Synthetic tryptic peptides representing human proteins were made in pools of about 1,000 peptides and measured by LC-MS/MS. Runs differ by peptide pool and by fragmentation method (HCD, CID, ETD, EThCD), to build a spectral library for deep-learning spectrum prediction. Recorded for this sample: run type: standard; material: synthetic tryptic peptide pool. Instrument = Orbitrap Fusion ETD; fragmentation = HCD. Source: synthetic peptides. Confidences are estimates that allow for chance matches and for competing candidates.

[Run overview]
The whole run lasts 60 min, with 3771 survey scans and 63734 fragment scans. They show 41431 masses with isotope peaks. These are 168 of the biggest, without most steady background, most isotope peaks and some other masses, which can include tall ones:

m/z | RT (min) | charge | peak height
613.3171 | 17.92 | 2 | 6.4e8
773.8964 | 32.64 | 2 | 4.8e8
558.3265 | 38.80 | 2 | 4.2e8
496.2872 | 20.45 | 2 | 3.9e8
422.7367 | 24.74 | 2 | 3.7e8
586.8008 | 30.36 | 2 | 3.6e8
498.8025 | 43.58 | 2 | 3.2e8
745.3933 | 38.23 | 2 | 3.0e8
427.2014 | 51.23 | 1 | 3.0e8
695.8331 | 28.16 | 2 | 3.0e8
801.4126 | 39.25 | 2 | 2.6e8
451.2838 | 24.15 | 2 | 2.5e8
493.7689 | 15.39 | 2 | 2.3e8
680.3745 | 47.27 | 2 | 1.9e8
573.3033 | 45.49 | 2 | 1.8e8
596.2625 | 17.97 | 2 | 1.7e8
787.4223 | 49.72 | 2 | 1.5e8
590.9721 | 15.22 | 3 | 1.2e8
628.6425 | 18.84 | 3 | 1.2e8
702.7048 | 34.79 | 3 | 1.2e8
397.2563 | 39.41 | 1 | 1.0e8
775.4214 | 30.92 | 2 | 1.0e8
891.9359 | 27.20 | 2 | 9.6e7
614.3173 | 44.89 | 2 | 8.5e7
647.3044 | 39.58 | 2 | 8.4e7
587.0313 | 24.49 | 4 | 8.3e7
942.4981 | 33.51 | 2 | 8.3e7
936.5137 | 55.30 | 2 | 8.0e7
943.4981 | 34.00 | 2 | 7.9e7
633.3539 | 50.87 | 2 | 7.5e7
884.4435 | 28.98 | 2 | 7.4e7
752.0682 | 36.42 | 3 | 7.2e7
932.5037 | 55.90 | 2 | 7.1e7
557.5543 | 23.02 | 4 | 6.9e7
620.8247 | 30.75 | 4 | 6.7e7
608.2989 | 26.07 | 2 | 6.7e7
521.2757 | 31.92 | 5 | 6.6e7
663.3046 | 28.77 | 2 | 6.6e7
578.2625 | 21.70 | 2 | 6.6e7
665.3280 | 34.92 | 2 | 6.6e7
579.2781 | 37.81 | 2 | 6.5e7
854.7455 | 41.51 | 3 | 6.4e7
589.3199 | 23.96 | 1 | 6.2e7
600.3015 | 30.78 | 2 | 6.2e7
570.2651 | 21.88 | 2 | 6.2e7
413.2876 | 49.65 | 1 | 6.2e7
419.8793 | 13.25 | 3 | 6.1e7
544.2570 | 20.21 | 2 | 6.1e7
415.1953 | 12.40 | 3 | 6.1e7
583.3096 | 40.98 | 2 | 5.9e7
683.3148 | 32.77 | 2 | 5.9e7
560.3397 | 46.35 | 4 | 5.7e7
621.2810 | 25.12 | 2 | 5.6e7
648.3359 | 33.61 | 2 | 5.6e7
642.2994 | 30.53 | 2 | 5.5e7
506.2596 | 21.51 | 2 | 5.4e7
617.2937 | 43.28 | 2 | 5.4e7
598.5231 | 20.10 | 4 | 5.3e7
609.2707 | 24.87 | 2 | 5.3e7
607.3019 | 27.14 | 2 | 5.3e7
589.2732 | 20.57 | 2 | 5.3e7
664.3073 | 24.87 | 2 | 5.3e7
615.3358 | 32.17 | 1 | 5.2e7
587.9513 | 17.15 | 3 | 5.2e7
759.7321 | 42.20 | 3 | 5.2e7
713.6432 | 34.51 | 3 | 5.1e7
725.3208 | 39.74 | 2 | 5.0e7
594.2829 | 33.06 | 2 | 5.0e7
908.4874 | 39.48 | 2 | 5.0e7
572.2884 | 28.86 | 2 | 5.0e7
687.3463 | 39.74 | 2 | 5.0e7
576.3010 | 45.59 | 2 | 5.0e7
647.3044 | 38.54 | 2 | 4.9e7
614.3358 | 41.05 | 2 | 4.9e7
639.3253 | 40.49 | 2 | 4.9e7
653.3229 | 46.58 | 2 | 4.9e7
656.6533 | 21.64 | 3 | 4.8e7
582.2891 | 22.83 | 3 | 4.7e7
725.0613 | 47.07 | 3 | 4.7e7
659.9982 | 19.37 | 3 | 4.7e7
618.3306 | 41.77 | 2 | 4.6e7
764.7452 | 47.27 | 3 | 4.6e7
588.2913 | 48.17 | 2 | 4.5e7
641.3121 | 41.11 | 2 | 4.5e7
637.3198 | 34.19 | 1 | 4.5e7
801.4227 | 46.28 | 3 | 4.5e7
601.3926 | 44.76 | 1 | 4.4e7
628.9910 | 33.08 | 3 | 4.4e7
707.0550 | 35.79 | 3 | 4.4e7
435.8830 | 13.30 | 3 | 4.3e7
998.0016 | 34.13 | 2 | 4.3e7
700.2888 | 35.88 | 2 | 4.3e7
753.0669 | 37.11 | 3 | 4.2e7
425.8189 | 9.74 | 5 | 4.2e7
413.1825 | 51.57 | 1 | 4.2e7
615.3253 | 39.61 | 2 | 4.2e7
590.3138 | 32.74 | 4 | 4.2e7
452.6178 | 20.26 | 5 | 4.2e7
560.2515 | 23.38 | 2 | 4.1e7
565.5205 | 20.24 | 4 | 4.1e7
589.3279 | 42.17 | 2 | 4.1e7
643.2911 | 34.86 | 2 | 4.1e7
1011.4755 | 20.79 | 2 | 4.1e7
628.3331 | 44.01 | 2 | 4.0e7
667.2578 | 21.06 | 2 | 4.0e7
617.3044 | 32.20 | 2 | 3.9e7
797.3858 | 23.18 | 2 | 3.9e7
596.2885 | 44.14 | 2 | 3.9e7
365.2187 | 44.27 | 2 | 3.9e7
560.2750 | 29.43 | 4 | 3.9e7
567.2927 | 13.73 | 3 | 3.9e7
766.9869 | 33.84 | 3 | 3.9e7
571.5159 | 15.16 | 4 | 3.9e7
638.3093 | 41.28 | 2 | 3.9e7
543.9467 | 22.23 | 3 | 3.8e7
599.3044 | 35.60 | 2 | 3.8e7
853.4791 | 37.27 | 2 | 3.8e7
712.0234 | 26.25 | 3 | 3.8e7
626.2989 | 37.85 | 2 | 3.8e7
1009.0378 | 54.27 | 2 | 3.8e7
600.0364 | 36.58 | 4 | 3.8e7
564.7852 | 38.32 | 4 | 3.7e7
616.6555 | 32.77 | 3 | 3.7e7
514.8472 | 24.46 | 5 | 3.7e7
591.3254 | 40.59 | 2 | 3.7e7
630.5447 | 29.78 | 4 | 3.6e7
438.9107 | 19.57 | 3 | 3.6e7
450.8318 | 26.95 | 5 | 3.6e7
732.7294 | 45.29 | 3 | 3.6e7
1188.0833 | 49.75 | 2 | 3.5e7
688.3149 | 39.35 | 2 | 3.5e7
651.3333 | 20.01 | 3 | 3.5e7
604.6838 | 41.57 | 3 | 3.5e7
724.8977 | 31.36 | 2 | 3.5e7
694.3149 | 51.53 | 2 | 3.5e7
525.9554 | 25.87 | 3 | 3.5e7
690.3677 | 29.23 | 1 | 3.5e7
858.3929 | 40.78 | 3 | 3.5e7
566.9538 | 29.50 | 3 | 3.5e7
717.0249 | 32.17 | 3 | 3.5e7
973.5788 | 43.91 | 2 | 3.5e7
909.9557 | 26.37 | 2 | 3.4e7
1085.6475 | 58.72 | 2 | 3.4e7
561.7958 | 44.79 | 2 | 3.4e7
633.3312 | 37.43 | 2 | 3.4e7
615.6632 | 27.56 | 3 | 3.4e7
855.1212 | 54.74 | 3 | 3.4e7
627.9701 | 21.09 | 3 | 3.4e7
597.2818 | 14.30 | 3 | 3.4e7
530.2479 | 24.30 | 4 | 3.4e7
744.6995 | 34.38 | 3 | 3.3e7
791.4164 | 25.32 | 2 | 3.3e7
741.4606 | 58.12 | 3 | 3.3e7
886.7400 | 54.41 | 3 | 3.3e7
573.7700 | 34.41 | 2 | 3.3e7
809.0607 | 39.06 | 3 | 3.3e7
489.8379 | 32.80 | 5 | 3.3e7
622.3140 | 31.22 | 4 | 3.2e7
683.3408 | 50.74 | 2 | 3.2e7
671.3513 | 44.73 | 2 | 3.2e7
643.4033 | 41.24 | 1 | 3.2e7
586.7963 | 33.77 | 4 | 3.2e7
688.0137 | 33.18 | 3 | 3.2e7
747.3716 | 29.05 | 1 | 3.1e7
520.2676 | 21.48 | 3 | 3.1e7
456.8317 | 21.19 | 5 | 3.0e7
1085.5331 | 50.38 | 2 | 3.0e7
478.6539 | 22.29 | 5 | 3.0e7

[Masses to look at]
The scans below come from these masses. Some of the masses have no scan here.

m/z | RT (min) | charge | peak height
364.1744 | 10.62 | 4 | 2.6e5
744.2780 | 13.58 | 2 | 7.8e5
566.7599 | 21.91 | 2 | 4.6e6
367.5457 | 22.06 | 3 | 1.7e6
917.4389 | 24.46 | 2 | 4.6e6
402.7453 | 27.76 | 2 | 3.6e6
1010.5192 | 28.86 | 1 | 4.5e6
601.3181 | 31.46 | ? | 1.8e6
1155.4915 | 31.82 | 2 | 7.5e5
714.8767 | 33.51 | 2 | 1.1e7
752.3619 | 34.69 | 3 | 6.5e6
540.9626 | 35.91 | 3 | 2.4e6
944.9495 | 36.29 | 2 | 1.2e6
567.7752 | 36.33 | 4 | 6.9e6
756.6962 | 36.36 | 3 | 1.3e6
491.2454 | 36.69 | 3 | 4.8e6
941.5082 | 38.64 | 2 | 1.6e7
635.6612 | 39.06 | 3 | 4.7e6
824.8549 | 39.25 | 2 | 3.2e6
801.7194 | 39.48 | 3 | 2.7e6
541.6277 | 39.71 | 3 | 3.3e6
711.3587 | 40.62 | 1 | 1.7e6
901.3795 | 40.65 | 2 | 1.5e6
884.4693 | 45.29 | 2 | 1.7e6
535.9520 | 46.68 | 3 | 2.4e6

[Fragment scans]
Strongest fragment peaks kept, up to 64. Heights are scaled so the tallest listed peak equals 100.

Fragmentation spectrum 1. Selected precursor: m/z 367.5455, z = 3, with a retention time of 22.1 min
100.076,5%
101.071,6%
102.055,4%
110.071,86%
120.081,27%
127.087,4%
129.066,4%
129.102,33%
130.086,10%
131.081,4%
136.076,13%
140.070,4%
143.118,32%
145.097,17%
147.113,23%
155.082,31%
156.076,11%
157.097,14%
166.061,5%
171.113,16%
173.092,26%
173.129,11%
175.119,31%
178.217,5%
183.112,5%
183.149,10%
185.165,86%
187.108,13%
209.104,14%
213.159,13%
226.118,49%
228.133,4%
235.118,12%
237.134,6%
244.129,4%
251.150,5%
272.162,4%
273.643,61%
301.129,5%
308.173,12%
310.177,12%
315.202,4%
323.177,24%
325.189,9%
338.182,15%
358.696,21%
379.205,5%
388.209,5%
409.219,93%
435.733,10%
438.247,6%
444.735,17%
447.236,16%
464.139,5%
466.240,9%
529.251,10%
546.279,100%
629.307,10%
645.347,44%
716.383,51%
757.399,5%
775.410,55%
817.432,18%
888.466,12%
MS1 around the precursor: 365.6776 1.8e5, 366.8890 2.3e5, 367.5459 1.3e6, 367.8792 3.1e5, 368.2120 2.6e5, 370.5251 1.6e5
Ions assigned: 175.12 [y(1) +R]; 338.18 [y(2) +Y]; 409.22 [y(3) +A]; 546.28 [y(4) +H]; 273.64 [y(4)^2+]; 645.35 [y(5) +V]; 323.18 [y(5)^2+]; 716.38 [y(6) +A]; 358.70 [y(6)^2+]; 817.43 [y(7) +T]; 888.47 [y(8) +A]; 444.74 [y(8)^2+]; 213.16 [b(2) +LV]; 529.25 [y(4)-NH3]; 435.73 [y(8)-H2O^2+]; 185.17 [a(2)]; 143.12 [internal VA-CO]; 145.10 [internal AT-CO]; 155.08 [internal AT-H2O]; 171.11 [internal VA]; 173.09 [internal AT]; 209.10 [internal HA]; 226.12 [internal ATA-H2O]; 237.13 [internal VH]; 244.13 [internal ATA]; 272.16 [internal VAT]; 308.17 [internal AVH]; 379.21 [internal AVHA]; 110.07 [immonium H]; 136.08 [immonium Y]
Candidate sequences:
- LVATAVHAYR, 0.99

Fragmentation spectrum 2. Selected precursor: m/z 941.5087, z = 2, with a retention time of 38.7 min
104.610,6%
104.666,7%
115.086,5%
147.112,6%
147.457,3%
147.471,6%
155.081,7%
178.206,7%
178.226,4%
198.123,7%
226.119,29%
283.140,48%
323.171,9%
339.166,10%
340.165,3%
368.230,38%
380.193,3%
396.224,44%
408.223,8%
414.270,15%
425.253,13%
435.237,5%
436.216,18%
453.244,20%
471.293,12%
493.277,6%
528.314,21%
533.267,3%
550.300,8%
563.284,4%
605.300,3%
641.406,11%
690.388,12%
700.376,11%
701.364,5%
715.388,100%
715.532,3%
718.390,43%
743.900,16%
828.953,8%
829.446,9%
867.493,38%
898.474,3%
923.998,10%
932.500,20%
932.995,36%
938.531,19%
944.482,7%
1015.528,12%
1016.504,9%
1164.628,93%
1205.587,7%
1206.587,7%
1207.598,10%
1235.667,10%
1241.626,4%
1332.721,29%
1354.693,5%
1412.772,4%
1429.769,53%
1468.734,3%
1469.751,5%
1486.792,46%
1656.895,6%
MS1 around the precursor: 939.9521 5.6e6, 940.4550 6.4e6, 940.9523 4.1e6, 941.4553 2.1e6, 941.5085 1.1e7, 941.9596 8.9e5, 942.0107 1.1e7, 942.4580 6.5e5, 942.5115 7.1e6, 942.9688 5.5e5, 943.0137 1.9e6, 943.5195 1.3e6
Ions assigned: 147.11 [y(1) +K]; 414.27 [y(4) +PGL]; 471.29 [y(5) +G]; 528.31 [y(6) +G]; 867.49 [y(9) +PEL]; 938.53 [y(10) +A]; 1164.63 [y(12) +PE]; 1235.67 [y(13) +A]; 1332.72 [y(14) +P]; 1429.77 [y(15) +P]; 715.39 [y(15)^2+]; 1486.79 [y(16) +G]; 743.90 [y(16)^2+]; 1656.90 [y(18) +GL]; 828.95 [y(18)^2+]; 226.12 [b(2) +PQ]; 283.14 [b(3) +G]; 396.22 [b(4) +L]; 453.24 [b(5) +G]; 550.30 [b(6) +P]; 718.39 [b(8) +PA]; 944.48 [b(10) +PE]; 1015.53 [b(11) +A]; 1241.63 [b(13) +PE]; 1354.69 [b(14) +L]; 1468.73 [b(16) +GG]; 435.24 [b(5)-H2O]; 436.22 [b(5)-NH3]; 533.27 [b(6)-NH3]; 700.38 [b(8)-H2O]; 701.36 [b(8)-NH3]; 198.12 [a(2)]; 368.23 [a(4)]; 425.25 [a(5)]; 690.39 [a(8)]; 932.50 [precursor-H2O^2+]; 933.00 [precursor-NH3^2+]; 155.08 [internal GP]; 323.17 [internal GPPA]; 563.28 [internal PPAPEA]; 829.45 [y(18)^2+ isotope]; 1469.75 [b(16) isotope]
Candidate sequences:
- PQGLGPPAPEAPELGGPGLK, 0.99

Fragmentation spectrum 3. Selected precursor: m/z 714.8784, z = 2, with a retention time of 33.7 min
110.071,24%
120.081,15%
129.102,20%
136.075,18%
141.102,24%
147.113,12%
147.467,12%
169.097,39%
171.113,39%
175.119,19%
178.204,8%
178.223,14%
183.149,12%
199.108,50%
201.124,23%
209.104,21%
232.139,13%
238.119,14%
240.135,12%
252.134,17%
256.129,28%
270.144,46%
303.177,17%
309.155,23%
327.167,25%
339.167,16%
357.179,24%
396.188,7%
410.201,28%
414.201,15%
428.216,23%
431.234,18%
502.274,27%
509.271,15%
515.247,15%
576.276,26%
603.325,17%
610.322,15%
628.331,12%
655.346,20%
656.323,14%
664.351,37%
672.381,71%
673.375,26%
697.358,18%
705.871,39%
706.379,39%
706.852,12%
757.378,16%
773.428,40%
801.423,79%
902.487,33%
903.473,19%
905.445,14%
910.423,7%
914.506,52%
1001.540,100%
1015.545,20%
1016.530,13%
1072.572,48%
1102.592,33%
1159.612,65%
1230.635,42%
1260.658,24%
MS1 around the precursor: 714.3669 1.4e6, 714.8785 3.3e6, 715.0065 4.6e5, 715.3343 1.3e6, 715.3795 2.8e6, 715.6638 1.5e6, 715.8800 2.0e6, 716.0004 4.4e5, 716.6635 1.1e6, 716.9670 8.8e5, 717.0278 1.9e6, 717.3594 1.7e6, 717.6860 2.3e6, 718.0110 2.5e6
Ions assigned: 175.12 [y(1) +R]; 232.14 [y(2) +G]; 303.18 [y(3) +A]; 603.33 [y(6) +AQT]; 773.43 [y(8) +GL]; 1015.55 [y(10) +LE]; 1102.59 [y(11) +S]; 1260.66 [y(13) +SA]; 169.10 [b(2) +PA]; 256.13 [b(3) +S]; 327.17 [b(4) +A]; 414.20 [b(5) +S]; 656.32 [b(7) +LE]; 238.12 [b(3)-H2O]; 309.16 [b(4)-H2O]; 396.19 [b(5)-H2O]; 509.27 [b(6)-H2O]; 141.10 [a(2)]; 628.33 [a(7)]; 705.87 [precursor-H2O^2+]; 706.38 [precursor-H2O^2+ isotope]
Candidate sequences:
- PASASLEGLAQTAGR, 0.99

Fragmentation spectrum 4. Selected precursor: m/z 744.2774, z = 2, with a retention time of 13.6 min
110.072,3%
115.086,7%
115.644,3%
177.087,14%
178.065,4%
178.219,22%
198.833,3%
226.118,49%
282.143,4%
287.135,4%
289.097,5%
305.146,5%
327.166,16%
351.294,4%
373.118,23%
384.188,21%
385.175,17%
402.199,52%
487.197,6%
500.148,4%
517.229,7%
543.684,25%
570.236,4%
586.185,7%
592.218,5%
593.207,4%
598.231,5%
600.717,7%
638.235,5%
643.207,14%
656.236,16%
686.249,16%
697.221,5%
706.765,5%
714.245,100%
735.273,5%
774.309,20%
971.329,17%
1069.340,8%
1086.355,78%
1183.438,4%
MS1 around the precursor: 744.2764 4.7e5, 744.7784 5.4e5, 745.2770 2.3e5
Ions assigned: 177.09 [y(2) +TG]; 305.15 [y(3) +Q]; 402.20 [y(4) +P]; 517.23 [y(5) +D]; 774.31 [y(7) +PC[Carbamidomethyl]]; 289.10 [b(2) +C[Carbamidomethyl]Q]; 586.19 [b(4) +C[Carbamidomethyl]H]; 643.21 [b(5) +G]; 714.25 [b(6) +A]; 971.33 [b(8) +PC[Carbamidomethyl]]; 1086.36 [b(9) +D]; 543.68 [b(9)^2+]; 656.24 [b(11)^2+ +PQ]; 706.77 [b(12)^2+ +T]; 287.14 [y(3)-H2O]; 384.19 [y(4)-H2O]; 385.18 [y(4)-NH3]; 697.22 [b(6)-NH3]; 1069.34 [b(9)-NH3]; 686.25 [a(6)]; 735.27 [precursor-H2O^2+]; 226.12 [internal PQ]; 327.17 [internal PQT]; 373.12 [internal PC[Carbamidomethyl]D]; 598.23 [internal PC[Carbamidomethyl]DPQ]; 110.07 [immonium H]
Candidate sequences:
- C[Carbamidomethyl]QC[Carbamidomethyl]HGAPC[Carbamidomethyl]DPQTG, 0.99

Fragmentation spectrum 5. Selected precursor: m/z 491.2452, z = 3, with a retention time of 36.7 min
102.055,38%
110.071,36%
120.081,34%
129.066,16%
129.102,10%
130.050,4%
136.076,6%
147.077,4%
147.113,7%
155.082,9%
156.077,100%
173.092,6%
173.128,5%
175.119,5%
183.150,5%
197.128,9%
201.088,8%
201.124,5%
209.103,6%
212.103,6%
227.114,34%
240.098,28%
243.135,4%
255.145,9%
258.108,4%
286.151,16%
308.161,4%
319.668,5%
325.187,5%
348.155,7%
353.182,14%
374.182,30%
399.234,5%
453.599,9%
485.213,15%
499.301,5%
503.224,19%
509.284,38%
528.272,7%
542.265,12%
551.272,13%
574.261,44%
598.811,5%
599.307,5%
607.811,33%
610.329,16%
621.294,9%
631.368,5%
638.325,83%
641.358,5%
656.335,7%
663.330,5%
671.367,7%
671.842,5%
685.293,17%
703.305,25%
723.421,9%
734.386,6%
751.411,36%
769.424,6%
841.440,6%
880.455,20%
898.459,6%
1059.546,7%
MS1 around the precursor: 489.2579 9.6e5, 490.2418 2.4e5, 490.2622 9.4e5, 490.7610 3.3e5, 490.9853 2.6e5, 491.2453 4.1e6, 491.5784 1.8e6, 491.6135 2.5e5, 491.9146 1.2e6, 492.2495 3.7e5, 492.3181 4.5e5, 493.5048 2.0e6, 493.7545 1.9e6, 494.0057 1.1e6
Ions assigned: 156.08 [y(1) +H]; 227.11 [y(2) +A]; 374.18 [y(3) +F]; 503.22 [y(4) +E]; 574.26 [y(5) +A]; 703.31 [y(6) +E]; 551.27 [y(9)^2+ +REL]; 607.81 [y(10)^2+ +L]; 671.84 [y(11)^2+ +Q]; 258.11 [b(2) +EQ]; 656.34 [b(5) +LRE]; 769.42 [b(6) +L]; 898.46 [b(7) +E]; 209.10 [y(2)-H2O]; 485.21 [y(4)-H2O]; 685.29 [y(6)-H2O]; 542.27 [y(9)-H2O^2+]; 598.81 [y(10)-H2O^2+]; 663.33 [y(11)-NH3^2+]; 240.10 [b(2)-H2O]; 353.18 [b(3)-H2O]; 509.28 [b(4)-H2O]; 255.15 [b(4)-H2O^2+]; 638.33 [b(5)-H2O]; 319.67 [b(5)-H2O^2+]; 751.41 [b(6)-H2O]; 880.46 [b(7)-H2O]; 102.06 [a(1)]; 173.09 [internal EA-CO]; 201.09 [internal EA]; 243.14 [internal EL]; 286.15 [internal RE]; 348.16 [internal AEF]; 399.23 [internal LRE]; 528.27 [internal RELE]; 110.07 [immonium H]; 120.08 [immonium F]; 599.31 [y(10)-H2O^2+ isotope]
Candidate sequences:
- EQLRELEAEFAH, 0.50
- EQIRELEAEFAH, 0.50
The I/L forms fit the peaks equally well.

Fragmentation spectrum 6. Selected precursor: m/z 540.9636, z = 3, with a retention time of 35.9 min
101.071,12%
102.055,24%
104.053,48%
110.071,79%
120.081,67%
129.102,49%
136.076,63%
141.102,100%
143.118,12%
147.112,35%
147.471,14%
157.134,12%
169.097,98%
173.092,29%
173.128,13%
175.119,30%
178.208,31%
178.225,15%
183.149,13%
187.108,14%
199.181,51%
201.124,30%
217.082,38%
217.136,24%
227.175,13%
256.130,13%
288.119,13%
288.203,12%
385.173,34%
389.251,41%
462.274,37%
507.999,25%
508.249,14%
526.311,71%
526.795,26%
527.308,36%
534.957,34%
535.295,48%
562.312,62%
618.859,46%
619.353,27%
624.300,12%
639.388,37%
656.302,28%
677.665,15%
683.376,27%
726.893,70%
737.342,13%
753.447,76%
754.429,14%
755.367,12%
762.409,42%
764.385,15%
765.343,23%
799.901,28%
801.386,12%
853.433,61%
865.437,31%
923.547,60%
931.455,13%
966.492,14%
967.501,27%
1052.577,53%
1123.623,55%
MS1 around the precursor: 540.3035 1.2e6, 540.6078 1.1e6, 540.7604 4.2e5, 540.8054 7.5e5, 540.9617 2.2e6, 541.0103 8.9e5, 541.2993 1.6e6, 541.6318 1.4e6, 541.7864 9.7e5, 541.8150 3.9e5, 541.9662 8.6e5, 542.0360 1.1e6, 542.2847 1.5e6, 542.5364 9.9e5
Ions assigned: 175.12 [y(1) +R]; 288.20 [y(2) +I]; 389.25 [y(3) +T]; 526.31 [y(4) +H]; 639.39 [y(5) +L]; 753.45 [y(6) +N]; 923.55 [y(8) +GL]; 462.27 [y(8)^2+]; 1052.58 [y(9) +E]; 526.80 [y(9)^2+]; 1123.62 [y(10) +A]; 562.31 [y(10)^2+]; 618.86 [y(11)^2+ +I]; 683.38 [y(12)^2+ +E]; 726.89 [y(13)^2+ +S]; 762.41 [y(14)^2+ +A]; 169.10 [b(2) +PA]; 256.13 [b(3) +S]; 385.17 [b(4) +E]; 755.37 [b(8)]; 737.34 [b(8)-H2O]; 141.10 [a(2)]; 534.96 [precursor-H2O^3+]; 535.30 [precursor-NH3^3+]; 217.08 [internal SE]; 288.12 [internal ASE]; 102.06 [immonium E]; 110.07 [immonium H]; 527.31 [y(4) isotope]; 619.35 [y(11)^2+ isotope]
Candidate sequences:
- PASEIAEGLNLHTIR, 0.99

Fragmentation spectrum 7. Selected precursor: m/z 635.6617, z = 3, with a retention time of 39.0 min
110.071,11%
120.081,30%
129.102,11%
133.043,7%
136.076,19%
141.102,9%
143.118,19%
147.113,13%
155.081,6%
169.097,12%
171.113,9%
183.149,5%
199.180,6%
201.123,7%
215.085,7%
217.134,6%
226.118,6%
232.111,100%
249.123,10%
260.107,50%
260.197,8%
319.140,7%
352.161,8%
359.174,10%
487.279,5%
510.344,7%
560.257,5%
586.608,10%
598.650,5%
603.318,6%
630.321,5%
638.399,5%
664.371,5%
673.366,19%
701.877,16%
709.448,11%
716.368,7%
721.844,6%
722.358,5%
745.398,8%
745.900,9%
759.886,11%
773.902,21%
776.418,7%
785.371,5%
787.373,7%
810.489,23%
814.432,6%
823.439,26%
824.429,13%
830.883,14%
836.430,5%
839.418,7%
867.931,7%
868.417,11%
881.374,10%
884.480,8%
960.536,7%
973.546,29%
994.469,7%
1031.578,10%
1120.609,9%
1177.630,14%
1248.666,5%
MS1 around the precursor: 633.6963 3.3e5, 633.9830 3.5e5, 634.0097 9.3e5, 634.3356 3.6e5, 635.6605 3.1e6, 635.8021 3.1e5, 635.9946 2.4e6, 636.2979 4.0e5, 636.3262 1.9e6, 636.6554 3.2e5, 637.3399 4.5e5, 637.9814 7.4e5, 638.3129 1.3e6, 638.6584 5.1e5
Ions assigned: 147.11 [y(1) +K]; 260.20 [y(2) +L]; 510.34 [y(4) +HL]; 638.40 [y(5) +Q]; 709.45 [y(6) +A]; 810.49 [y(7) +T]; 973.55 [y(8) +Y]; 487.28 [y(8)^2+]; 1120.61 [y(9) +F]; 1177.63 [y(10) +G]; 1248.67 [y(11) +A]; 673.37 [y(12)^2+ +P]; 701.88 [y(13)^2+ +G]; 745.40 [y(14)^2+ +S]; 773.90 [y(15)^2+ +G]; 823.44 [y(16)^2+ +V]; 260.11 [b(2) +C[Carbamidomethyl]V]; 359.17 [b(3) +V]; 560.26 [b(6) +GSG]; 785.37 [b(9) +PAG]; 129.10 [y(1)-H2O]; 664.37 [y(12)-H2O^2+]; 814.43 [y(16)-H2O^2+]; 133.04 [a(1)]; 232.11 [a(2)]; 141.10 [internal PA-CO]; 155.08 [internal GP]; 169.10 [internal PA]; 226.12 [internal GPA]; 110.07 [immonium H]; 120.08 [immonium F]; 136.08 [immonium Y]; 745.90 [y(14)^2+ isotope]
Candidate sequences:
- C[Carbamidomethyl]VVGSGPAGFYTAQHLLK, 0.99

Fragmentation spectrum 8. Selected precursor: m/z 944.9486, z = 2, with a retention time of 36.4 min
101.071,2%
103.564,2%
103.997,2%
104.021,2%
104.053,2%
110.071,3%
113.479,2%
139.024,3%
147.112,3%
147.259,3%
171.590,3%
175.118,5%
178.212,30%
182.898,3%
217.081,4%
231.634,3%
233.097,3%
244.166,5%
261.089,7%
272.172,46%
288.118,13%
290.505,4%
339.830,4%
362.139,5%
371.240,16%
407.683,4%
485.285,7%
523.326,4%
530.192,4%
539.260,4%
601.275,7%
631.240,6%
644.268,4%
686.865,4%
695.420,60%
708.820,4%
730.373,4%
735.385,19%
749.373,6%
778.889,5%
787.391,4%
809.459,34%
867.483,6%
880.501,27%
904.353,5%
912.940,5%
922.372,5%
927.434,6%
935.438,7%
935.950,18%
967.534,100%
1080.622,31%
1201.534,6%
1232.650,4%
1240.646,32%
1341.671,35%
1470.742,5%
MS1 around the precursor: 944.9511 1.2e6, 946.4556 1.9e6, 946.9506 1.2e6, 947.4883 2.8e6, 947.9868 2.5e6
Ions assigned: 175.12 [y(1) +R]; 272.17 [y(2) +P]; 371.24 [y(3) +V]; 485.29 [y(4) +N]; 695.42 [y(6) +PL]; 809.46 [y(7) +N]; 880.50 [y(8) +A]; 967.53 [y(9) +S]; 1080.62 [y(10) +I]; 1240.65 [y(11) +C[Carbamidomethyl]]; 1341.67 [y(12) +T]; 1470.74 [y(13) +E]; 261.09 [b(2) +ME]; 362.14 [b(3) +T]; 922.37 [b(8)]; 530.19 [b(5)-H2O]; 631.24 [b(6)-H2O]; 904.35 [b(8)-H2O]; 233.10 [a(2)]; 935.95 [precursor-H2O^2+]; 288.12 [internal ETG]; 104.05 [immonium M]
Candidate sequences:
- METGETC[Carbamidomethyl]ISANPLNVPR, 0.99

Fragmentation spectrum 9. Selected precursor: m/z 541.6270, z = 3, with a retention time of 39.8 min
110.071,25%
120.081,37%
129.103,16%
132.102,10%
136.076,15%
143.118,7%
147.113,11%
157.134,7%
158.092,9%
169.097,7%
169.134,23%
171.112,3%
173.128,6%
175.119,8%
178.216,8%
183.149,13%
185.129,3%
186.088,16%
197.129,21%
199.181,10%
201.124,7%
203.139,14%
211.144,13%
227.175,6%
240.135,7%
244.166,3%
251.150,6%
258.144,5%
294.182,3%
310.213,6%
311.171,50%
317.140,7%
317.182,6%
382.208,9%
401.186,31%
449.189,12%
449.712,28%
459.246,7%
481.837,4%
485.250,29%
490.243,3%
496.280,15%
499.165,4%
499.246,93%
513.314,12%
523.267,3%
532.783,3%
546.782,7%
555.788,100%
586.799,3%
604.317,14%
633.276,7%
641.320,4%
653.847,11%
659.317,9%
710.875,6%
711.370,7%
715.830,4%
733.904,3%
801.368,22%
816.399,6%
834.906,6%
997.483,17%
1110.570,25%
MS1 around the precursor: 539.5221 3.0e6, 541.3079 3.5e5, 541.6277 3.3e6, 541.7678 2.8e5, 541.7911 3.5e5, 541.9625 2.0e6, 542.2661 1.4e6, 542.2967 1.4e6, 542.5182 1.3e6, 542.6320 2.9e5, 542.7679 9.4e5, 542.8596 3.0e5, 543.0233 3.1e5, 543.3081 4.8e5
Ions assigned: 132.10 [y(1) +L]; 203.14 [y(2) +A]; 317.18 [y(3) +N]; 449.19 [b(4)]; 633.28 [b(6) +PS]; 317.14 [b(6)^2+]; 801.37 [b(8) +PA]; 401.19 [b(8)^2+]; 449.71 [b(9)^2+ +P]; 997.48 [b(10) +V]; 499.25 [b(10)^2+]; 1110.57 [b(11) +L]; 555.79 [b(11)^2+]; 604.32 [b(12)^2+ +P]; 653.85 [b(13)^2+ +V]; 710.88 [b(14)^2+ +N]; 185.13 [y(2)-H2O]; 496.28 [y(5)-NH3]; 490.24 [b(10)-H2O^2+]; 546.78 [b(11)-H2O^2+]; 158.09 [internal NA-CO]; 169.10 [internal PA]; 169.13 [internal PV-CO]; 183.15 [internal LP-CO]; 186.09 [internal NA]; 197.13 [internal PV]; 211.14 [internal LP]; 310.21 [internal PVL]; 311.17 [internal PVN]; 382.21 [internal PVNA]; 110.07 [immonium H]; 711.37 [b(14)^2+ isotope]
Candidate sequences:
- HSSHPSPAPVLPVNAL, 0.99

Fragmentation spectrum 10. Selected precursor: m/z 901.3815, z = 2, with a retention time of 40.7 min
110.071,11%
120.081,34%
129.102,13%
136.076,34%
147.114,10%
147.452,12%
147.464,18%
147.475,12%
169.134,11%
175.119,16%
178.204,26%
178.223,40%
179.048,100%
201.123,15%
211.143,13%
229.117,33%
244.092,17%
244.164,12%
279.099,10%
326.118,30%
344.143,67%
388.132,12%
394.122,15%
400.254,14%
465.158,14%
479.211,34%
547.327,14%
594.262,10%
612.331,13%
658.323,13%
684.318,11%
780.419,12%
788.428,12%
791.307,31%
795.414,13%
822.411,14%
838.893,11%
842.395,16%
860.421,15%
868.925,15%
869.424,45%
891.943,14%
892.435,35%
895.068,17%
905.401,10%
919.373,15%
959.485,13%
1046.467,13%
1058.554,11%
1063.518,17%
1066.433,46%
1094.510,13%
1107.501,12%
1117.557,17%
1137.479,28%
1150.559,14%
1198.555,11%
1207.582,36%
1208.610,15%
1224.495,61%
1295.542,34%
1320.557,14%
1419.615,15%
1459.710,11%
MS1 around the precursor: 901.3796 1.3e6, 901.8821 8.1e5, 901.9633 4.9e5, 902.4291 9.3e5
Ions assigned: 179.05 [y(1) +C[Carbamidomethyl]]; 326.12 [y(2) +F]; 791.31 [y(7)]; 919.37 [y(8) +Q]; 1066.43 [y(9) +F]; 1137.48 [y(10) +A]; 1224.50 [y(11) +S]; 1295.54 [y(12) +A]; 229.12 [b(2) +LD]; 344.14 [b(3) +D]; 1320.56 [b(12)]; 1419.62 [b(13) +V]; 594.26 [b(11)-H2O^2+]; 201.12 [a(2)]; 279.10 [internal DY]; 394.12 [internal DDY]; 465.16 [internal DDYA]; 110.07 [immonium H]; 120.08 [immonium F]; 136.08 [immonium Y]
Candidate sequences:
- LDDYASAFQGHDVGFC[Carbamidomethyl], 0.99

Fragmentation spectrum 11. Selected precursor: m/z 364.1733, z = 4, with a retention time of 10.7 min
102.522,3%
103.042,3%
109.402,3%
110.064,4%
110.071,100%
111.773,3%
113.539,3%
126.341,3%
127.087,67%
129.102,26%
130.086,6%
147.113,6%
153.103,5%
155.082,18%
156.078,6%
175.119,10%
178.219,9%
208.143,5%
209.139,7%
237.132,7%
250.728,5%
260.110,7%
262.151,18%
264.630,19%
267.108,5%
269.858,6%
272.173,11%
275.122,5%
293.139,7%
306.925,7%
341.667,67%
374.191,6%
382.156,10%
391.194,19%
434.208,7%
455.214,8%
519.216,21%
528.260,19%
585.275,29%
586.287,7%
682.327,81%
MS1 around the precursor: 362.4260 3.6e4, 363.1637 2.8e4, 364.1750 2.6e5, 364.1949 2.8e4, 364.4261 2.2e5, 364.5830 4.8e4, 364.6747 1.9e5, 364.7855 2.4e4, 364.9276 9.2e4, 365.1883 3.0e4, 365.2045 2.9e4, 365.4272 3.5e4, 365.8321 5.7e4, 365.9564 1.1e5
Ions assigned: 175.12 [y(1) +R]; 262.15 [y(2) +S]; 391.19 [y(3) +E]; 264.63 [y(4)^2+ +H]; 585.28 [y(5) +G]; 293.14 [y(5)^2+]; 682.33 [y(6) +P]; 341.67 [y(6)^2+]; 155.08 [b(2) +GP]; 127.09 [a(2)]; 209.14 [internal HV-CO]; 237.13 [internal HV]; 267.11 [internal HE]; 275.12 [internal HH]; 374.19 [internal HHV]; 382.16 [internal PM[Oxidation]H]; 519.22 [internal PM[Oxidation]HH]; 110.07 [immonium H]; 586.29 [y(5) isotope]
Candidate sequences:
- GPPM[Oxidation]HHVPGHESR, 0.99

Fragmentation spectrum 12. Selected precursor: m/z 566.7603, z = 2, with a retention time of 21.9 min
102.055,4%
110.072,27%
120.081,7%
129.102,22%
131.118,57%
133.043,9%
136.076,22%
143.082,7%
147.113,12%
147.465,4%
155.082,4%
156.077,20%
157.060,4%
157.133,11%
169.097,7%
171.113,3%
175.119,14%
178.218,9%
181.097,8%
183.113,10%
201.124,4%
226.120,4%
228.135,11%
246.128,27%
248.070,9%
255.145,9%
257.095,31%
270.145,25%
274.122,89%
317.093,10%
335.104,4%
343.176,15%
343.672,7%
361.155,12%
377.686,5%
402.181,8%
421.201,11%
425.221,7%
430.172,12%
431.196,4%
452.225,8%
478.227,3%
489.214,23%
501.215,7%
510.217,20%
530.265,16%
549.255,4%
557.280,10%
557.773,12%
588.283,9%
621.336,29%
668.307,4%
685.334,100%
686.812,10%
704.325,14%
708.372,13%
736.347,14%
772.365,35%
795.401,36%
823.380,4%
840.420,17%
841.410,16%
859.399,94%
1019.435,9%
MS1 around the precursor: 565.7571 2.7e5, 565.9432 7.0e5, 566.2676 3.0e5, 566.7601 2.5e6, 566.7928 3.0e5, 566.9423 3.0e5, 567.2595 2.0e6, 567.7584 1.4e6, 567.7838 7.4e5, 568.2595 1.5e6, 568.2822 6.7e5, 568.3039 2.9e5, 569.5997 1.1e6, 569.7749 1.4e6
Ions assigned: 156.08 [y(1) +H]; 255.15 [y(2) +V]; 402.18 [y(3) +M[Oxidation]]; 489.21 [y(4) +S]; 588.28 [y(5) +V]; 685.33 [y(6) +P]; 343.18 [y(6)^2+]; 772.37 [y(7) +S]; 859.40 [y(8) +S]; 1019.44 [y(9) +C[Carbamidomethyl]]; 510.22 [y(9)^2+]; 274.12 [b(2) +LC[Carbamidomethyl]]; 361.16 [b(3) +S]; 425.22 [y(4)-CH4SO]; 621.34 [y(6)-CH4SO]; 708.37 [y(7)-CH4SO]; 377.69 [y(7)-H2O^2+]; 795.40 [y(8)-CH4SO]; 421.20 [y(8)-H2O^2+]; 478.23 [y(9)-CH4SO^2+]; 501.22 [y(9)-H2O^2+]; 430.17 [b(4)-H2O]; 246.13 [a(2)]; 248.07 [internal C[Carbamidomethyl]S]; 317.09 [internal C[Carbamidomethyl]SS-H2O]; 335.10 [internal C[Carbamidomethyl]SS]; 431.20 [internal PVSM[Oxidation]]; 530.27 [internal PVSM[Oxidation]V]; 110.07 [immonium H]; 133.04 [immonium C(cam)]; 343.67 [y(6)^2+ isotope]
Candidate sequences:
- LC[Carbamidomethyl]SSPVSM[Oxidation]VH, 0.99

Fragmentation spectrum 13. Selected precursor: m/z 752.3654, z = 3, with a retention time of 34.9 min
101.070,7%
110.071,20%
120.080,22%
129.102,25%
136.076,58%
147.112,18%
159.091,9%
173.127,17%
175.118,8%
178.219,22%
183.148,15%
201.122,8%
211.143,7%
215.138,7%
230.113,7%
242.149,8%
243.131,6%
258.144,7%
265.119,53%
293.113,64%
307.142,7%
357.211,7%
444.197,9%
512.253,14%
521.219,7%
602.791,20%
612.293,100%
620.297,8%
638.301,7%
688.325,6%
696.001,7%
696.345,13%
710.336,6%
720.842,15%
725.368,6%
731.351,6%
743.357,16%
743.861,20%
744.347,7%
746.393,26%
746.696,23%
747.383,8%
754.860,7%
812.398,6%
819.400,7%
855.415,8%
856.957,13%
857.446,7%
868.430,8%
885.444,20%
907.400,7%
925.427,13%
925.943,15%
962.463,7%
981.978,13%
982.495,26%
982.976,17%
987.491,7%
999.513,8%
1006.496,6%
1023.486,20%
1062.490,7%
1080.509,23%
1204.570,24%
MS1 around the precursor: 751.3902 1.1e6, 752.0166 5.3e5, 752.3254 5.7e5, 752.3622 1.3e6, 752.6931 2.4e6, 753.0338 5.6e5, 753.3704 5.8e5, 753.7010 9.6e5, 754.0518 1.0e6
Ions assigned: 147.11 [y(1) +K]; 307.14 [y(2) +C[Carbamidomethyl]]; 444.20 [y(3) +H]; 612.29 [y(5) +PA]; 725.37 [y(6) +I]; 812.40 [y(7) +S]; 1023.49 [y(9) +PN]; 512.25 [y(9)^2+]; 1080.51 [y(10) +G]; 925.43 [y(17)^2+]; 981.98 [y(18)^2+ +I]; 293.11 [b(2) +YE]; 521.22 [b(4) +ID]; 620.30 [b(5) +V]; 819.40 [b(7) +QA]; 1062.49 [b(9) +QD]; 129.10 [y(1)-H2O]; 1006.50 [y(9)-NH3]; 710.34 [y(13)-NH3^2+]; 265.12 [a(2)]; 746.70 [precursor-NH3^3+]; 173.13 [internal SI-CO]; 183.15 [internal IP-CO]; 201.12 [internal SI]; 211.14 [internal IP]; 215.14 [internal EI-CO]; 243.13 [internal EI]; 101.07 [immonium Q]; 110.07 [immonium H]; 136.08 [immonium Y]; 925.94 [y(17)^2+ isotope]; 982.50 [y(18)^2+ isotope]
Candidate sequences:
- YEIDVQAQDLGPNSIPAHC[Carbamidomethyl]K, 0.99

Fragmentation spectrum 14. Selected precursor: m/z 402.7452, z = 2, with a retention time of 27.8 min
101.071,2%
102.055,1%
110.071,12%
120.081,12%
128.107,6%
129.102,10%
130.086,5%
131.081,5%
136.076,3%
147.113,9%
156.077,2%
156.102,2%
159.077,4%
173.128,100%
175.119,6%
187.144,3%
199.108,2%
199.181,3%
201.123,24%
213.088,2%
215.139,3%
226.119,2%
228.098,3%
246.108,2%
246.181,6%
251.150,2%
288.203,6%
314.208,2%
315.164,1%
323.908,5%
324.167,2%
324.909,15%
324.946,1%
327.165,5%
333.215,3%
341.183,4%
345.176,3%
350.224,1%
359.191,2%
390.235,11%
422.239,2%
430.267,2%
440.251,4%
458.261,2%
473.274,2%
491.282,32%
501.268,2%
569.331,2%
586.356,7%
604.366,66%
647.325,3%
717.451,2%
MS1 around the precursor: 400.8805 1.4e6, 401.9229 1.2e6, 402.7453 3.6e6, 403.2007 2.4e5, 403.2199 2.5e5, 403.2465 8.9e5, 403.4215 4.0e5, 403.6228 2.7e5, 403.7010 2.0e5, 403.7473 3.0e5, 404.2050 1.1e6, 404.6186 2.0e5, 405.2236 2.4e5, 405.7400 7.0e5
Ions assigned: 147.11 [y(1) +K]; 246.18 [y(2) +V]; 333.22 [y(3) +S]; 390.24 [y(4) +G]; 491.28 [y(5) +T]; 604.37 [y(6) +L]; 717.45 [y(7) +L]; 201.12 [b(2) +SL]; 314.21 [b(3) +L]; 129.10 [y(1)-H2O]; 130.09 [y(1)-NH3]; 473.27 [y(5)-H2O]; 586.36 [y(6)-H2O]; 350.22 [y(7)-H2O^2+]; 173.13 [a(2)]; 131.08 [internal TG-CO]; 159.08 [internal TG]; 187.14 [internal LT-CO]; 215.14 [internal LT]; 228.10 [internal TGS-H2O]; 246.11 [internal TGS]; 345.18 [internal TGSV]; 359.19 [internal LTGS]
Candidate sequences:
- SLLTGSVK, 0.99

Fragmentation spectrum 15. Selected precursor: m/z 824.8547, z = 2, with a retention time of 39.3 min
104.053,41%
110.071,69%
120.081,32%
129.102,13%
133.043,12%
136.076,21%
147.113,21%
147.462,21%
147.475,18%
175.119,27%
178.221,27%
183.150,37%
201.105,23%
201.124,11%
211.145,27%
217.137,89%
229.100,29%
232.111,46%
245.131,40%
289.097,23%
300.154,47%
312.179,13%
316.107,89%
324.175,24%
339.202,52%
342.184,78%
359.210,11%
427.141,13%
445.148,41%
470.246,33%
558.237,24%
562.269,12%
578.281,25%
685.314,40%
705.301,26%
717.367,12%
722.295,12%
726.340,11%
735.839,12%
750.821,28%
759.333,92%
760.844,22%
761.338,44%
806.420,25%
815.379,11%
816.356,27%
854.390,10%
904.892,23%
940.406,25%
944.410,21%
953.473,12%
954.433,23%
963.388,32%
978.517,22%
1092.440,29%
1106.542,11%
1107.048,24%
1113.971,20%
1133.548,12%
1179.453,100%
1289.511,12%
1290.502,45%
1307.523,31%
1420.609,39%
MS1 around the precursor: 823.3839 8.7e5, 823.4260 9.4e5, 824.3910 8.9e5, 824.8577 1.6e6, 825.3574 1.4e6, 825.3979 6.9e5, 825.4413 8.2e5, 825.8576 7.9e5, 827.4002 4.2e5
Ions assigned: 316.11 [y(2) +HC[Carbamidomethyl]]; 445.15 [y(3) +E]; 558.24 [y(4) +I]; 705.30 [y(5) +F]; 963.39 [y(7) +EE]; 1092.44 [y(8) +E]; 1179.45 [y(9) +S]; 1307.52 [y(10) +Q]; 1420.61 [y(11) +L]; 759.33 [y(12)^2+ +P]; 229.10 [b(2) +MP]; 342.18 [b(3) +L]; 470.25 [b(4) +Q]; 944.41 [b(8)]; 735.84 [b(12)^2+]; 427.14 [y(3)-H2O]; 1289.51 [y(10)-H2O]; 1290.50 [y(10)-NH3]; 750.82 [y(12)-NH3^2+]; 324.18 [b(3)-H2O]; 201.11 [a(2)]; 816.36 [precursor-NH3^2+]; 183.15 [internal PL-CO]; 211.15 [internal PL]; 339.20 [internal PLQ]; 104.05 [immonium M]; 110.07 [immonium H]; 120.08 [immonium F]; 133.04 [immonium C(cam)]
Candidate sequences:
- MPLQSEEEFIEHC[Carbamidomethyl], 0.50
- MPLQSEEEFLEHC[Carbamidomethyl], 0.50
The I/L forms fit the peaks equally well.

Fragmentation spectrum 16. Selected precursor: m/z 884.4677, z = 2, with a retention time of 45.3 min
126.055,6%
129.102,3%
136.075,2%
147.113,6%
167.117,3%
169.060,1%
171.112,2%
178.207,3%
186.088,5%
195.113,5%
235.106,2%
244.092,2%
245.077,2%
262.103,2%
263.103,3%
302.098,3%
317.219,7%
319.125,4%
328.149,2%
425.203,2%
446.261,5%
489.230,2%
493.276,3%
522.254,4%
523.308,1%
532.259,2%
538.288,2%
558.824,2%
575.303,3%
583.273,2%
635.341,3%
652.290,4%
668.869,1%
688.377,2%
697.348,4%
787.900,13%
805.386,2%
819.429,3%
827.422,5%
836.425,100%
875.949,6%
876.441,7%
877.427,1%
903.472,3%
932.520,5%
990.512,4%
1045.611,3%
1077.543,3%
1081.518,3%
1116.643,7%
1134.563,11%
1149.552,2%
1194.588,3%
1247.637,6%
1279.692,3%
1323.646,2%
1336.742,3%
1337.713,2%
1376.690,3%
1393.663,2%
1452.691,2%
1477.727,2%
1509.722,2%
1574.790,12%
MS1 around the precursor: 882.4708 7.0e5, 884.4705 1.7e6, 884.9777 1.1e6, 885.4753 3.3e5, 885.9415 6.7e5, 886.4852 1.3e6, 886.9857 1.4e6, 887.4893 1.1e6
Ions assigned: 262.10 [y(2) +QD]; 319.13 [y(3) +G]; 489.23 [y(5) +GI]; 652.29 [y(6) +Y]; 836.43 [y(8) +LA]; 493.28 [b(4)]; 819.43 [b(8)]; 932.52 [b(9) +L]; 1045.61 [b(10) +L]; 523.31 [b(10)^2+]; 1116.64 [b(11) +A]; 558.82 [b(11)^2+]; 1279.69 [b(12) +Y]; 1336.74 [b(13) +G]; 668.87 [b(13)^2+]; 244.09 [y(2)-H2O]; 245.08 [y(2)-NH3]; 302.10 [y(3)-NH3]; 875.95 [precursor-NH3^2+]; 171.11 [internal GI]; 186.09 [internal GQ]; 235.11 [internal AY]; 136.08 [immonium Y]; 876.44 [precursor-NH3^2+ isotope]
Candidate sequences:
- LIHEPSAALLAYGIGQD, 0.99

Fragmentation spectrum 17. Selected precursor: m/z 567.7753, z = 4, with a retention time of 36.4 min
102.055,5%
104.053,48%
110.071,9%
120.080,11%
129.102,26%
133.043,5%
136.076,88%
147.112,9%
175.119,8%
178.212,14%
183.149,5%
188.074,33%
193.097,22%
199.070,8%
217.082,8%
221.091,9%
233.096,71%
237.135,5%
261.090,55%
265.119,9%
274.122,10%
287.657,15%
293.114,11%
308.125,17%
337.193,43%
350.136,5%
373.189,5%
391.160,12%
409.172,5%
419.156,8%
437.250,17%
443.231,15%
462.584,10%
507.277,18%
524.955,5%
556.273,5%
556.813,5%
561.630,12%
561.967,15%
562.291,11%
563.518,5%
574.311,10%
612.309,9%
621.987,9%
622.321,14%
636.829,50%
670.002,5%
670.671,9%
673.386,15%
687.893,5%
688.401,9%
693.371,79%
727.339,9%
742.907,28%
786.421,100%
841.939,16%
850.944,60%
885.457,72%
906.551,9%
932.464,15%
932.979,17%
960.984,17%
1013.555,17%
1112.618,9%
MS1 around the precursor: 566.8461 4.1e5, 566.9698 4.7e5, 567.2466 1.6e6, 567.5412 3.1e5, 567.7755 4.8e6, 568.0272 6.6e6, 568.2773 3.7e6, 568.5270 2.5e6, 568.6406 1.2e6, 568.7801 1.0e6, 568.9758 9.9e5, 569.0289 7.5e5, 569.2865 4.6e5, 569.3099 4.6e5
Ions assigned: 175.12 [y(1) +R]; 437.25 [y(3) +VY]; 574.31 [y(4) +H]; 287.66 [y(4)^2+]; 673.39 [y(5) +V]; 337.19 [y(5)^2+]; 885.46 [y(7) +PD]; 443.23 [y(7)^2+]; 1013.56 [y(8) +K]; 507.28 [y(8)^2+]; 1112.62 [y(9) +V]; 556.81 [y(9)^2+]; 636.83 [y(10)^2+ +C[Carbamidomethyl]]; 693.37 [y(11)^2+ +L]; 462.58 [y(11)^3+]; 742.91 [y(12)^2+ +V]; 786.42 [y(13)^2+ +S]; 850.94 [y(14)^2+ +E]; 932.46 [y(15)^2+ +Y]; 621.99 [y(15)^3+]; 960.98 [y(16)^2+ +G]; 670.00 [y(17)^3+ +S]; 841.94 [y(14)-H2O^2+]; 102.06 [a(1)]; 193.10 [internal GY-CO]; 199.07 [internal ES-H2O]; 217.08 [internal ES]; 221.09 [internal GY]; 237.14 [internal VH]; 265.12 [internal YE-CO]; 274.12 [internal LC[Carbamidomethyl]]; 293.11 [internal YE]; 308.13 [internal SGY]; 350.14 [internal GYE]; 373.19 [internal VLC[Carbamidomethyl]]; 110.07 [immonium H]; 133.04 [immonium C(cam)]; 136.08 [immonium Y]; 622.32 [y(15)^3+ isotope]; 932.98 [y(15)^2+ isotope]
Candidate sequences:
- EESGYESVLC[Carbamidomethyl]VKPDVHVYR via the M+2 peak, 0.90

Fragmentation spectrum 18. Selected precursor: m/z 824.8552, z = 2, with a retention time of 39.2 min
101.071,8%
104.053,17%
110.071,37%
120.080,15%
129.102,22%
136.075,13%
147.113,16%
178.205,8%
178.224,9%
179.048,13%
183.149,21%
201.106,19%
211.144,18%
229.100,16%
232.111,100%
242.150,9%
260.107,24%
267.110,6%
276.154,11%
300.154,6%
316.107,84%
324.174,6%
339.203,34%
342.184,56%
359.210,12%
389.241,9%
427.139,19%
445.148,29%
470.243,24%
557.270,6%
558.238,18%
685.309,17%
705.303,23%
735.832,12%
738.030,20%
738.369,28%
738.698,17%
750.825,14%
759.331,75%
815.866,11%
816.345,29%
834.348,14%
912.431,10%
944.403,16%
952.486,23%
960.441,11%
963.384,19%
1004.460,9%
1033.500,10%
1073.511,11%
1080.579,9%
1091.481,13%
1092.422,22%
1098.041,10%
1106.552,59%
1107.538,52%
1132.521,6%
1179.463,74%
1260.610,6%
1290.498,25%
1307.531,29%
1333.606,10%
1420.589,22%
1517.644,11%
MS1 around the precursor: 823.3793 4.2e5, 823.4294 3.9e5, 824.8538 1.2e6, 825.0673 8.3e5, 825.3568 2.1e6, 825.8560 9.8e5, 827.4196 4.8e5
Ions assigned: 179.05 [y(1) +C[Carbamidomethyl]]; 316.11 [y(2) +H]; 445.15 [y(3) +E]; 558.24 [y(4) +I]; 705.30 [y(5) +F]; 834.35 [y(6) +E]; 963.38 [y(7) +E]; 1092.42 [y(8) +E]; 1179.46 [y(9) +S]; 1307.53 [y(10) +Q]; 1420.59 [y(11) +L]; 1517.64 [y(12) +P]; 759.33 [y(12)^2+]; 229.10 [b(2) +MP]; 342.18 [b(3) +L]; 470.24 [b(4) +Q]; 557.27 [b(5) +S]; 944.40 [b(8) +EEE]; 1091.48 [b(9) +F]; 1333.61 [b(11) +IE]; 735.83 [b(12)^2+ +H]; 427.14 [y(3)-H2O]; 1290.50 [y(10)-NH3]; 750.83 [y(12)-NH3^2+]; 324.17 [b(3)-H2O]; 201.11 [a(2)]; 816.35 [precursor-NH3^2+]; 183.15 [internal PL-CO]; 211.14 [internal PL]; 242.15 [internal LQ]; 267.11 [internal EH]; 339.20 [internal PLQ]; 101.07 [immonium Q]; 104.05 [immonium M]; 110.07 [immonium H]; 120.08 [immonium F]
Candidate sequences:
- MPLQSEEEFIEHC[Carbamidomethyl], 0.50
- MPLQSEEEFLEHC[Carbamidomethyl], 0.50
The I/L forms fit the peaks equally well.

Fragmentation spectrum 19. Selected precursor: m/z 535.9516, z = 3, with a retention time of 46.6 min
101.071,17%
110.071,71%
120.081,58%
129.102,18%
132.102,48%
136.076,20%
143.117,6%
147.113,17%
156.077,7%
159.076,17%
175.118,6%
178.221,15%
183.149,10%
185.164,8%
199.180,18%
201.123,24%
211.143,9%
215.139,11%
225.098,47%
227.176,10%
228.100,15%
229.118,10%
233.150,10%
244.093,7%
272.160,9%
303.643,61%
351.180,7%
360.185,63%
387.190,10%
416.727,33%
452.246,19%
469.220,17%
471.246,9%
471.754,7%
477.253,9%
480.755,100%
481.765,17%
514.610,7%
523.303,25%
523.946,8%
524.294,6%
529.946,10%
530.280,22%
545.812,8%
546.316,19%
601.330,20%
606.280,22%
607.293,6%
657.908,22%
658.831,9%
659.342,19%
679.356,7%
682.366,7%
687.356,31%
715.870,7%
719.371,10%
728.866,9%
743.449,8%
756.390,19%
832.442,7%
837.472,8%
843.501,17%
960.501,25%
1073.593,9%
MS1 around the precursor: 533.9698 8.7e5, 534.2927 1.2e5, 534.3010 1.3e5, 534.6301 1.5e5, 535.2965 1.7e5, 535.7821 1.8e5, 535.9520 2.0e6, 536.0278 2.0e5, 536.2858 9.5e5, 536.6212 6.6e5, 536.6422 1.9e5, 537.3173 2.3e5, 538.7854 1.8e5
Ions assigned: 132.10 [y(1) +L]; 233.15 [y(2) +T]; 225.10 [b(2) +HS]; 469.22 [b(4) +PF]; 606.28 [b(5) +H]; 303.64 [b(5)^2+]; 719.37 [b(6) +L]; 360.19 [b(6)^2+]; 832.44 [b(7) +L]; 416.73 [b(7)^2+]; 452.25 [b(8)^2+ +A]; 960.50 [b(9) +G]; 480.76 [b(9)^2+]; 1073.59 [b(10) +L]; 601.33 [b(11)^2+ +Q]; 658.83 [b(12)^2+ +D]; 687.36 [b(13)^2+ +G]; 215.14 [y(2)-H2O]; 272.16 [y(3)-H2O]; 387.19 [y(4)-H2O]; 756.39 [y(8)-H2O]; 682.37 [y(13)-H2O^2+]; 351.18 [b(6)-H2O^2+]; 471.75 [b(9)-H2O^2+]; 728.87 [b(14)-H2O^2+]; 529.95 [precursor-H2O^3+]; 530.28 [precursor-NH3^3+]; 159.08 [internal GT]; 199.18 [internal LL-CO]; 227.18 [internal LL]; 244.09 [internal QD]; 101.07 [immonium Q]; 110.07 [immonium H]; 120.08 [immonium F]; 607.29 [b(5) isotope]
Candidate sequences:
- HSPFHLLAGLQDGTL, 0.99

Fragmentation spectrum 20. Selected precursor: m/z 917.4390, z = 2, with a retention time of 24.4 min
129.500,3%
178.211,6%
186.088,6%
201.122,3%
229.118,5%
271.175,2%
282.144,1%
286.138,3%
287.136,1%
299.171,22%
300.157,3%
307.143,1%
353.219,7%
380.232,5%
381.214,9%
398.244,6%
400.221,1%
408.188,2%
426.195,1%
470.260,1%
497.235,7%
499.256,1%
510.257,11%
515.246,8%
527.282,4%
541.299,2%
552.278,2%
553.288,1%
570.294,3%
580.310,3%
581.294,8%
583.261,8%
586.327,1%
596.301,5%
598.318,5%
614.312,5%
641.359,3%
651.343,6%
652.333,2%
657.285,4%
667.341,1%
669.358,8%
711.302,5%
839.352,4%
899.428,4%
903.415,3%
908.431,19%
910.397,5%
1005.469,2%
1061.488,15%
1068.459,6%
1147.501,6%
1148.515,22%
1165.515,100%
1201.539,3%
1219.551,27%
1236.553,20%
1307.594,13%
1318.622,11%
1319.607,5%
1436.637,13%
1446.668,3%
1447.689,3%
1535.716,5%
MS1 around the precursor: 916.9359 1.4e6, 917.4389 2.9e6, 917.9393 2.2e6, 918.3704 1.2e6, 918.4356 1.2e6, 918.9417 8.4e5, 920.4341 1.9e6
Ions assigned: 307.14 [y(2) +C[Carbamidomethyl]K]; 408.19 [y(3) +T]; 711.30 [y(6) +SDT]; 839.35 [y(7) +Q]; 910.40 [y(8) +A]; 1068.46 [y(10) +GT]; 1165.52 [y(11) +P]; 583.26 [y(11)^2+]; 1236.55 [y(12) +A]; 1307.59 [y(13) +A]; 1436.64 [y(14) +E]; 1535.72 [y(15) +V]; 186.09 [b(2) +QG]; 299.17 [b(3) +L]; 398.24 [b(4) +V]; 527.28 [b(5) +E]; 598.32 [b(6) +A]; 669.36 [b(7) +A]; 1147.50 [y(11)-H2O]; 282.14 [b(3)-NH3]; 380.23 [b(4)-H2O]; 381.21 [b(4)-NH3]; 510.26 [b(5)-NH3]; 580.31 [b(6)-H2O]; 581.29 [b(6)-NH3]; 651.34 [b(7)-H2O]; 652.33 [b(7)-NH3]; 271.18 [a(3)]; 641.36 [a(7)]; 908.43 [precursor-H2O^2+]; 201.12 [internal VE-CO]; 229.12 [internal VE]; 287.14 [internal AQS]; 300.16 [internal VEA]
Candidate sequences:
- QGLVEAAPGTAQSDTTC[Carbamidomethyl]K, 0.99

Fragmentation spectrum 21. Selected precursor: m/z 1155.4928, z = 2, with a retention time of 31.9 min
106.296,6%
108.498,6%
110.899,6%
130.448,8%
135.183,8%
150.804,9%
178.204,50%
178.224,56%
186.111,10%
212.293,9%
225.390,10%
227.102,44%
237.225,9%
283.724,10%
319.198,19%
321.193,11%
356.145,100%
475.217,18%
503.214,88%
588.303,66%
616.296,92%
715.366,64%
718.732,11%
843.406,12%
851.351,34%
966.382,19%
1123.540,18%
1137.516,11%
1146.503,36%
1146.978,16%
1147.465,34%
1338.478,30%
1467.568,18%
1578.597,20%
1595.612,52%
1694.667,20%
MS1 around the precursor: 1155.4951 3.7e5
Ions assigned: 319.20 [y(3) +TAK]; 851.35 [y(7)]; 966.38 [y(8) +D]; 1595.61 [y(13)]; 1694.67 [y(14) +V]; 227.10 [b(2) +PE]; 356.15 [b(3) +E]; 503.21 [b(4) +F]; 616.30 [b(5) +L]; 715.37 [b(6) +V]; 1578.60 [y(13)-NH3]; 475.22 [a(4)]; 588.30 [a(5)]; 1146.98 [precursor-NH3^2+]; 1147.47 [precursor-NH3^2+ isotope]
Candidate sequences:
- PEEFLVQEDEQDNC[Carbamidomethyl]EETAK, 0.99

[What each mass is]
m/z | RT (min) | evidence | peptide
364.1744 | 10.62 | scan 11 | GPPM[Oxidation]HHVPGHESR
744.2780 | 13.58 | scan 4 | C[Carbamidomethyl]QC[Carbamidomethyl]HGAPC[Carbamidomethyl]DPQTG
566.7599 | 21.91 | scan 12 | LC[Carbamidomethyl]SSPVSM[Oxidation]VH
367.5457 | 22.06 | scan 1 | LVATAVHAYR
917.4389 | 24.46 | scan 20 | QGLVEAAPGTAQSDTTC[Carbamidomethyl]K
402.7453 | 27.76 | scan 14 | SLLTGSVK
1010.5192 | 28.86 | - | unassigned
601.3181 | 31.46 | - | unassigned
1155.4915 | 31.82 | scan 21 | PEEFLVQEDEQDNC[Carbamidomethyl]EETAK
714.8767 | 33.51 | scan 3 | PASASLEGLAQTAGR
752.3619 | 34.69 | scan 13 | YEIDVQAQDLGPNSIPAHC[Carbamidomethyl]K
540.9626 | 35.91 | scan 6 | PASEIAEGLNLHTIR
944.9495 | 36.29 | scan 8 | METGETC[Carbamidomethyl]ISANPLNVPR
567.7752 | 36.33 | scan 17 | EESGYESVLC[Carbamidomethyl]VKPDVHVYR via the M+2 peak
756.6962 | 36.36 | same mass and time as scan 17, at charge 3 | EESGYESVLC[Carbamidomethyl]VKPDVHVYR via the M+2 peak
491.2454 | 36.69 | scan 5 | EQLRELEAEFAH (I or L uncertain)
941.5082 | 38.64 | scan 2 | PQGLGPPAPEAPELGGPGLK
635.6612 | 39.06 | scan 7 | C[Carbamidomethyl]VVGSGPAGFYTAQHLLK
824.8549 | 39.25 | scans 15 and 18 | MPLQSEEEFIEHC[Carbamidomethyl] (I or L uncertain)
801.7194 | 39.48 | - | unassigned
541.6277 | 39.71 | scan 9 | HSSHPSPAPVLPVNAL
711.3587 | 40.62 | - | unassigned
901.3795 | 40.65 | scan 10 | LDDYASAFQGHDVGFC[Carbamidomethyl]
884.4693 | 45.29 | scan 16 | LIHEPSAALLAYGIGQD
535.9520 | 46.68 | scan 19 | HSPFHLLAGLQDGTL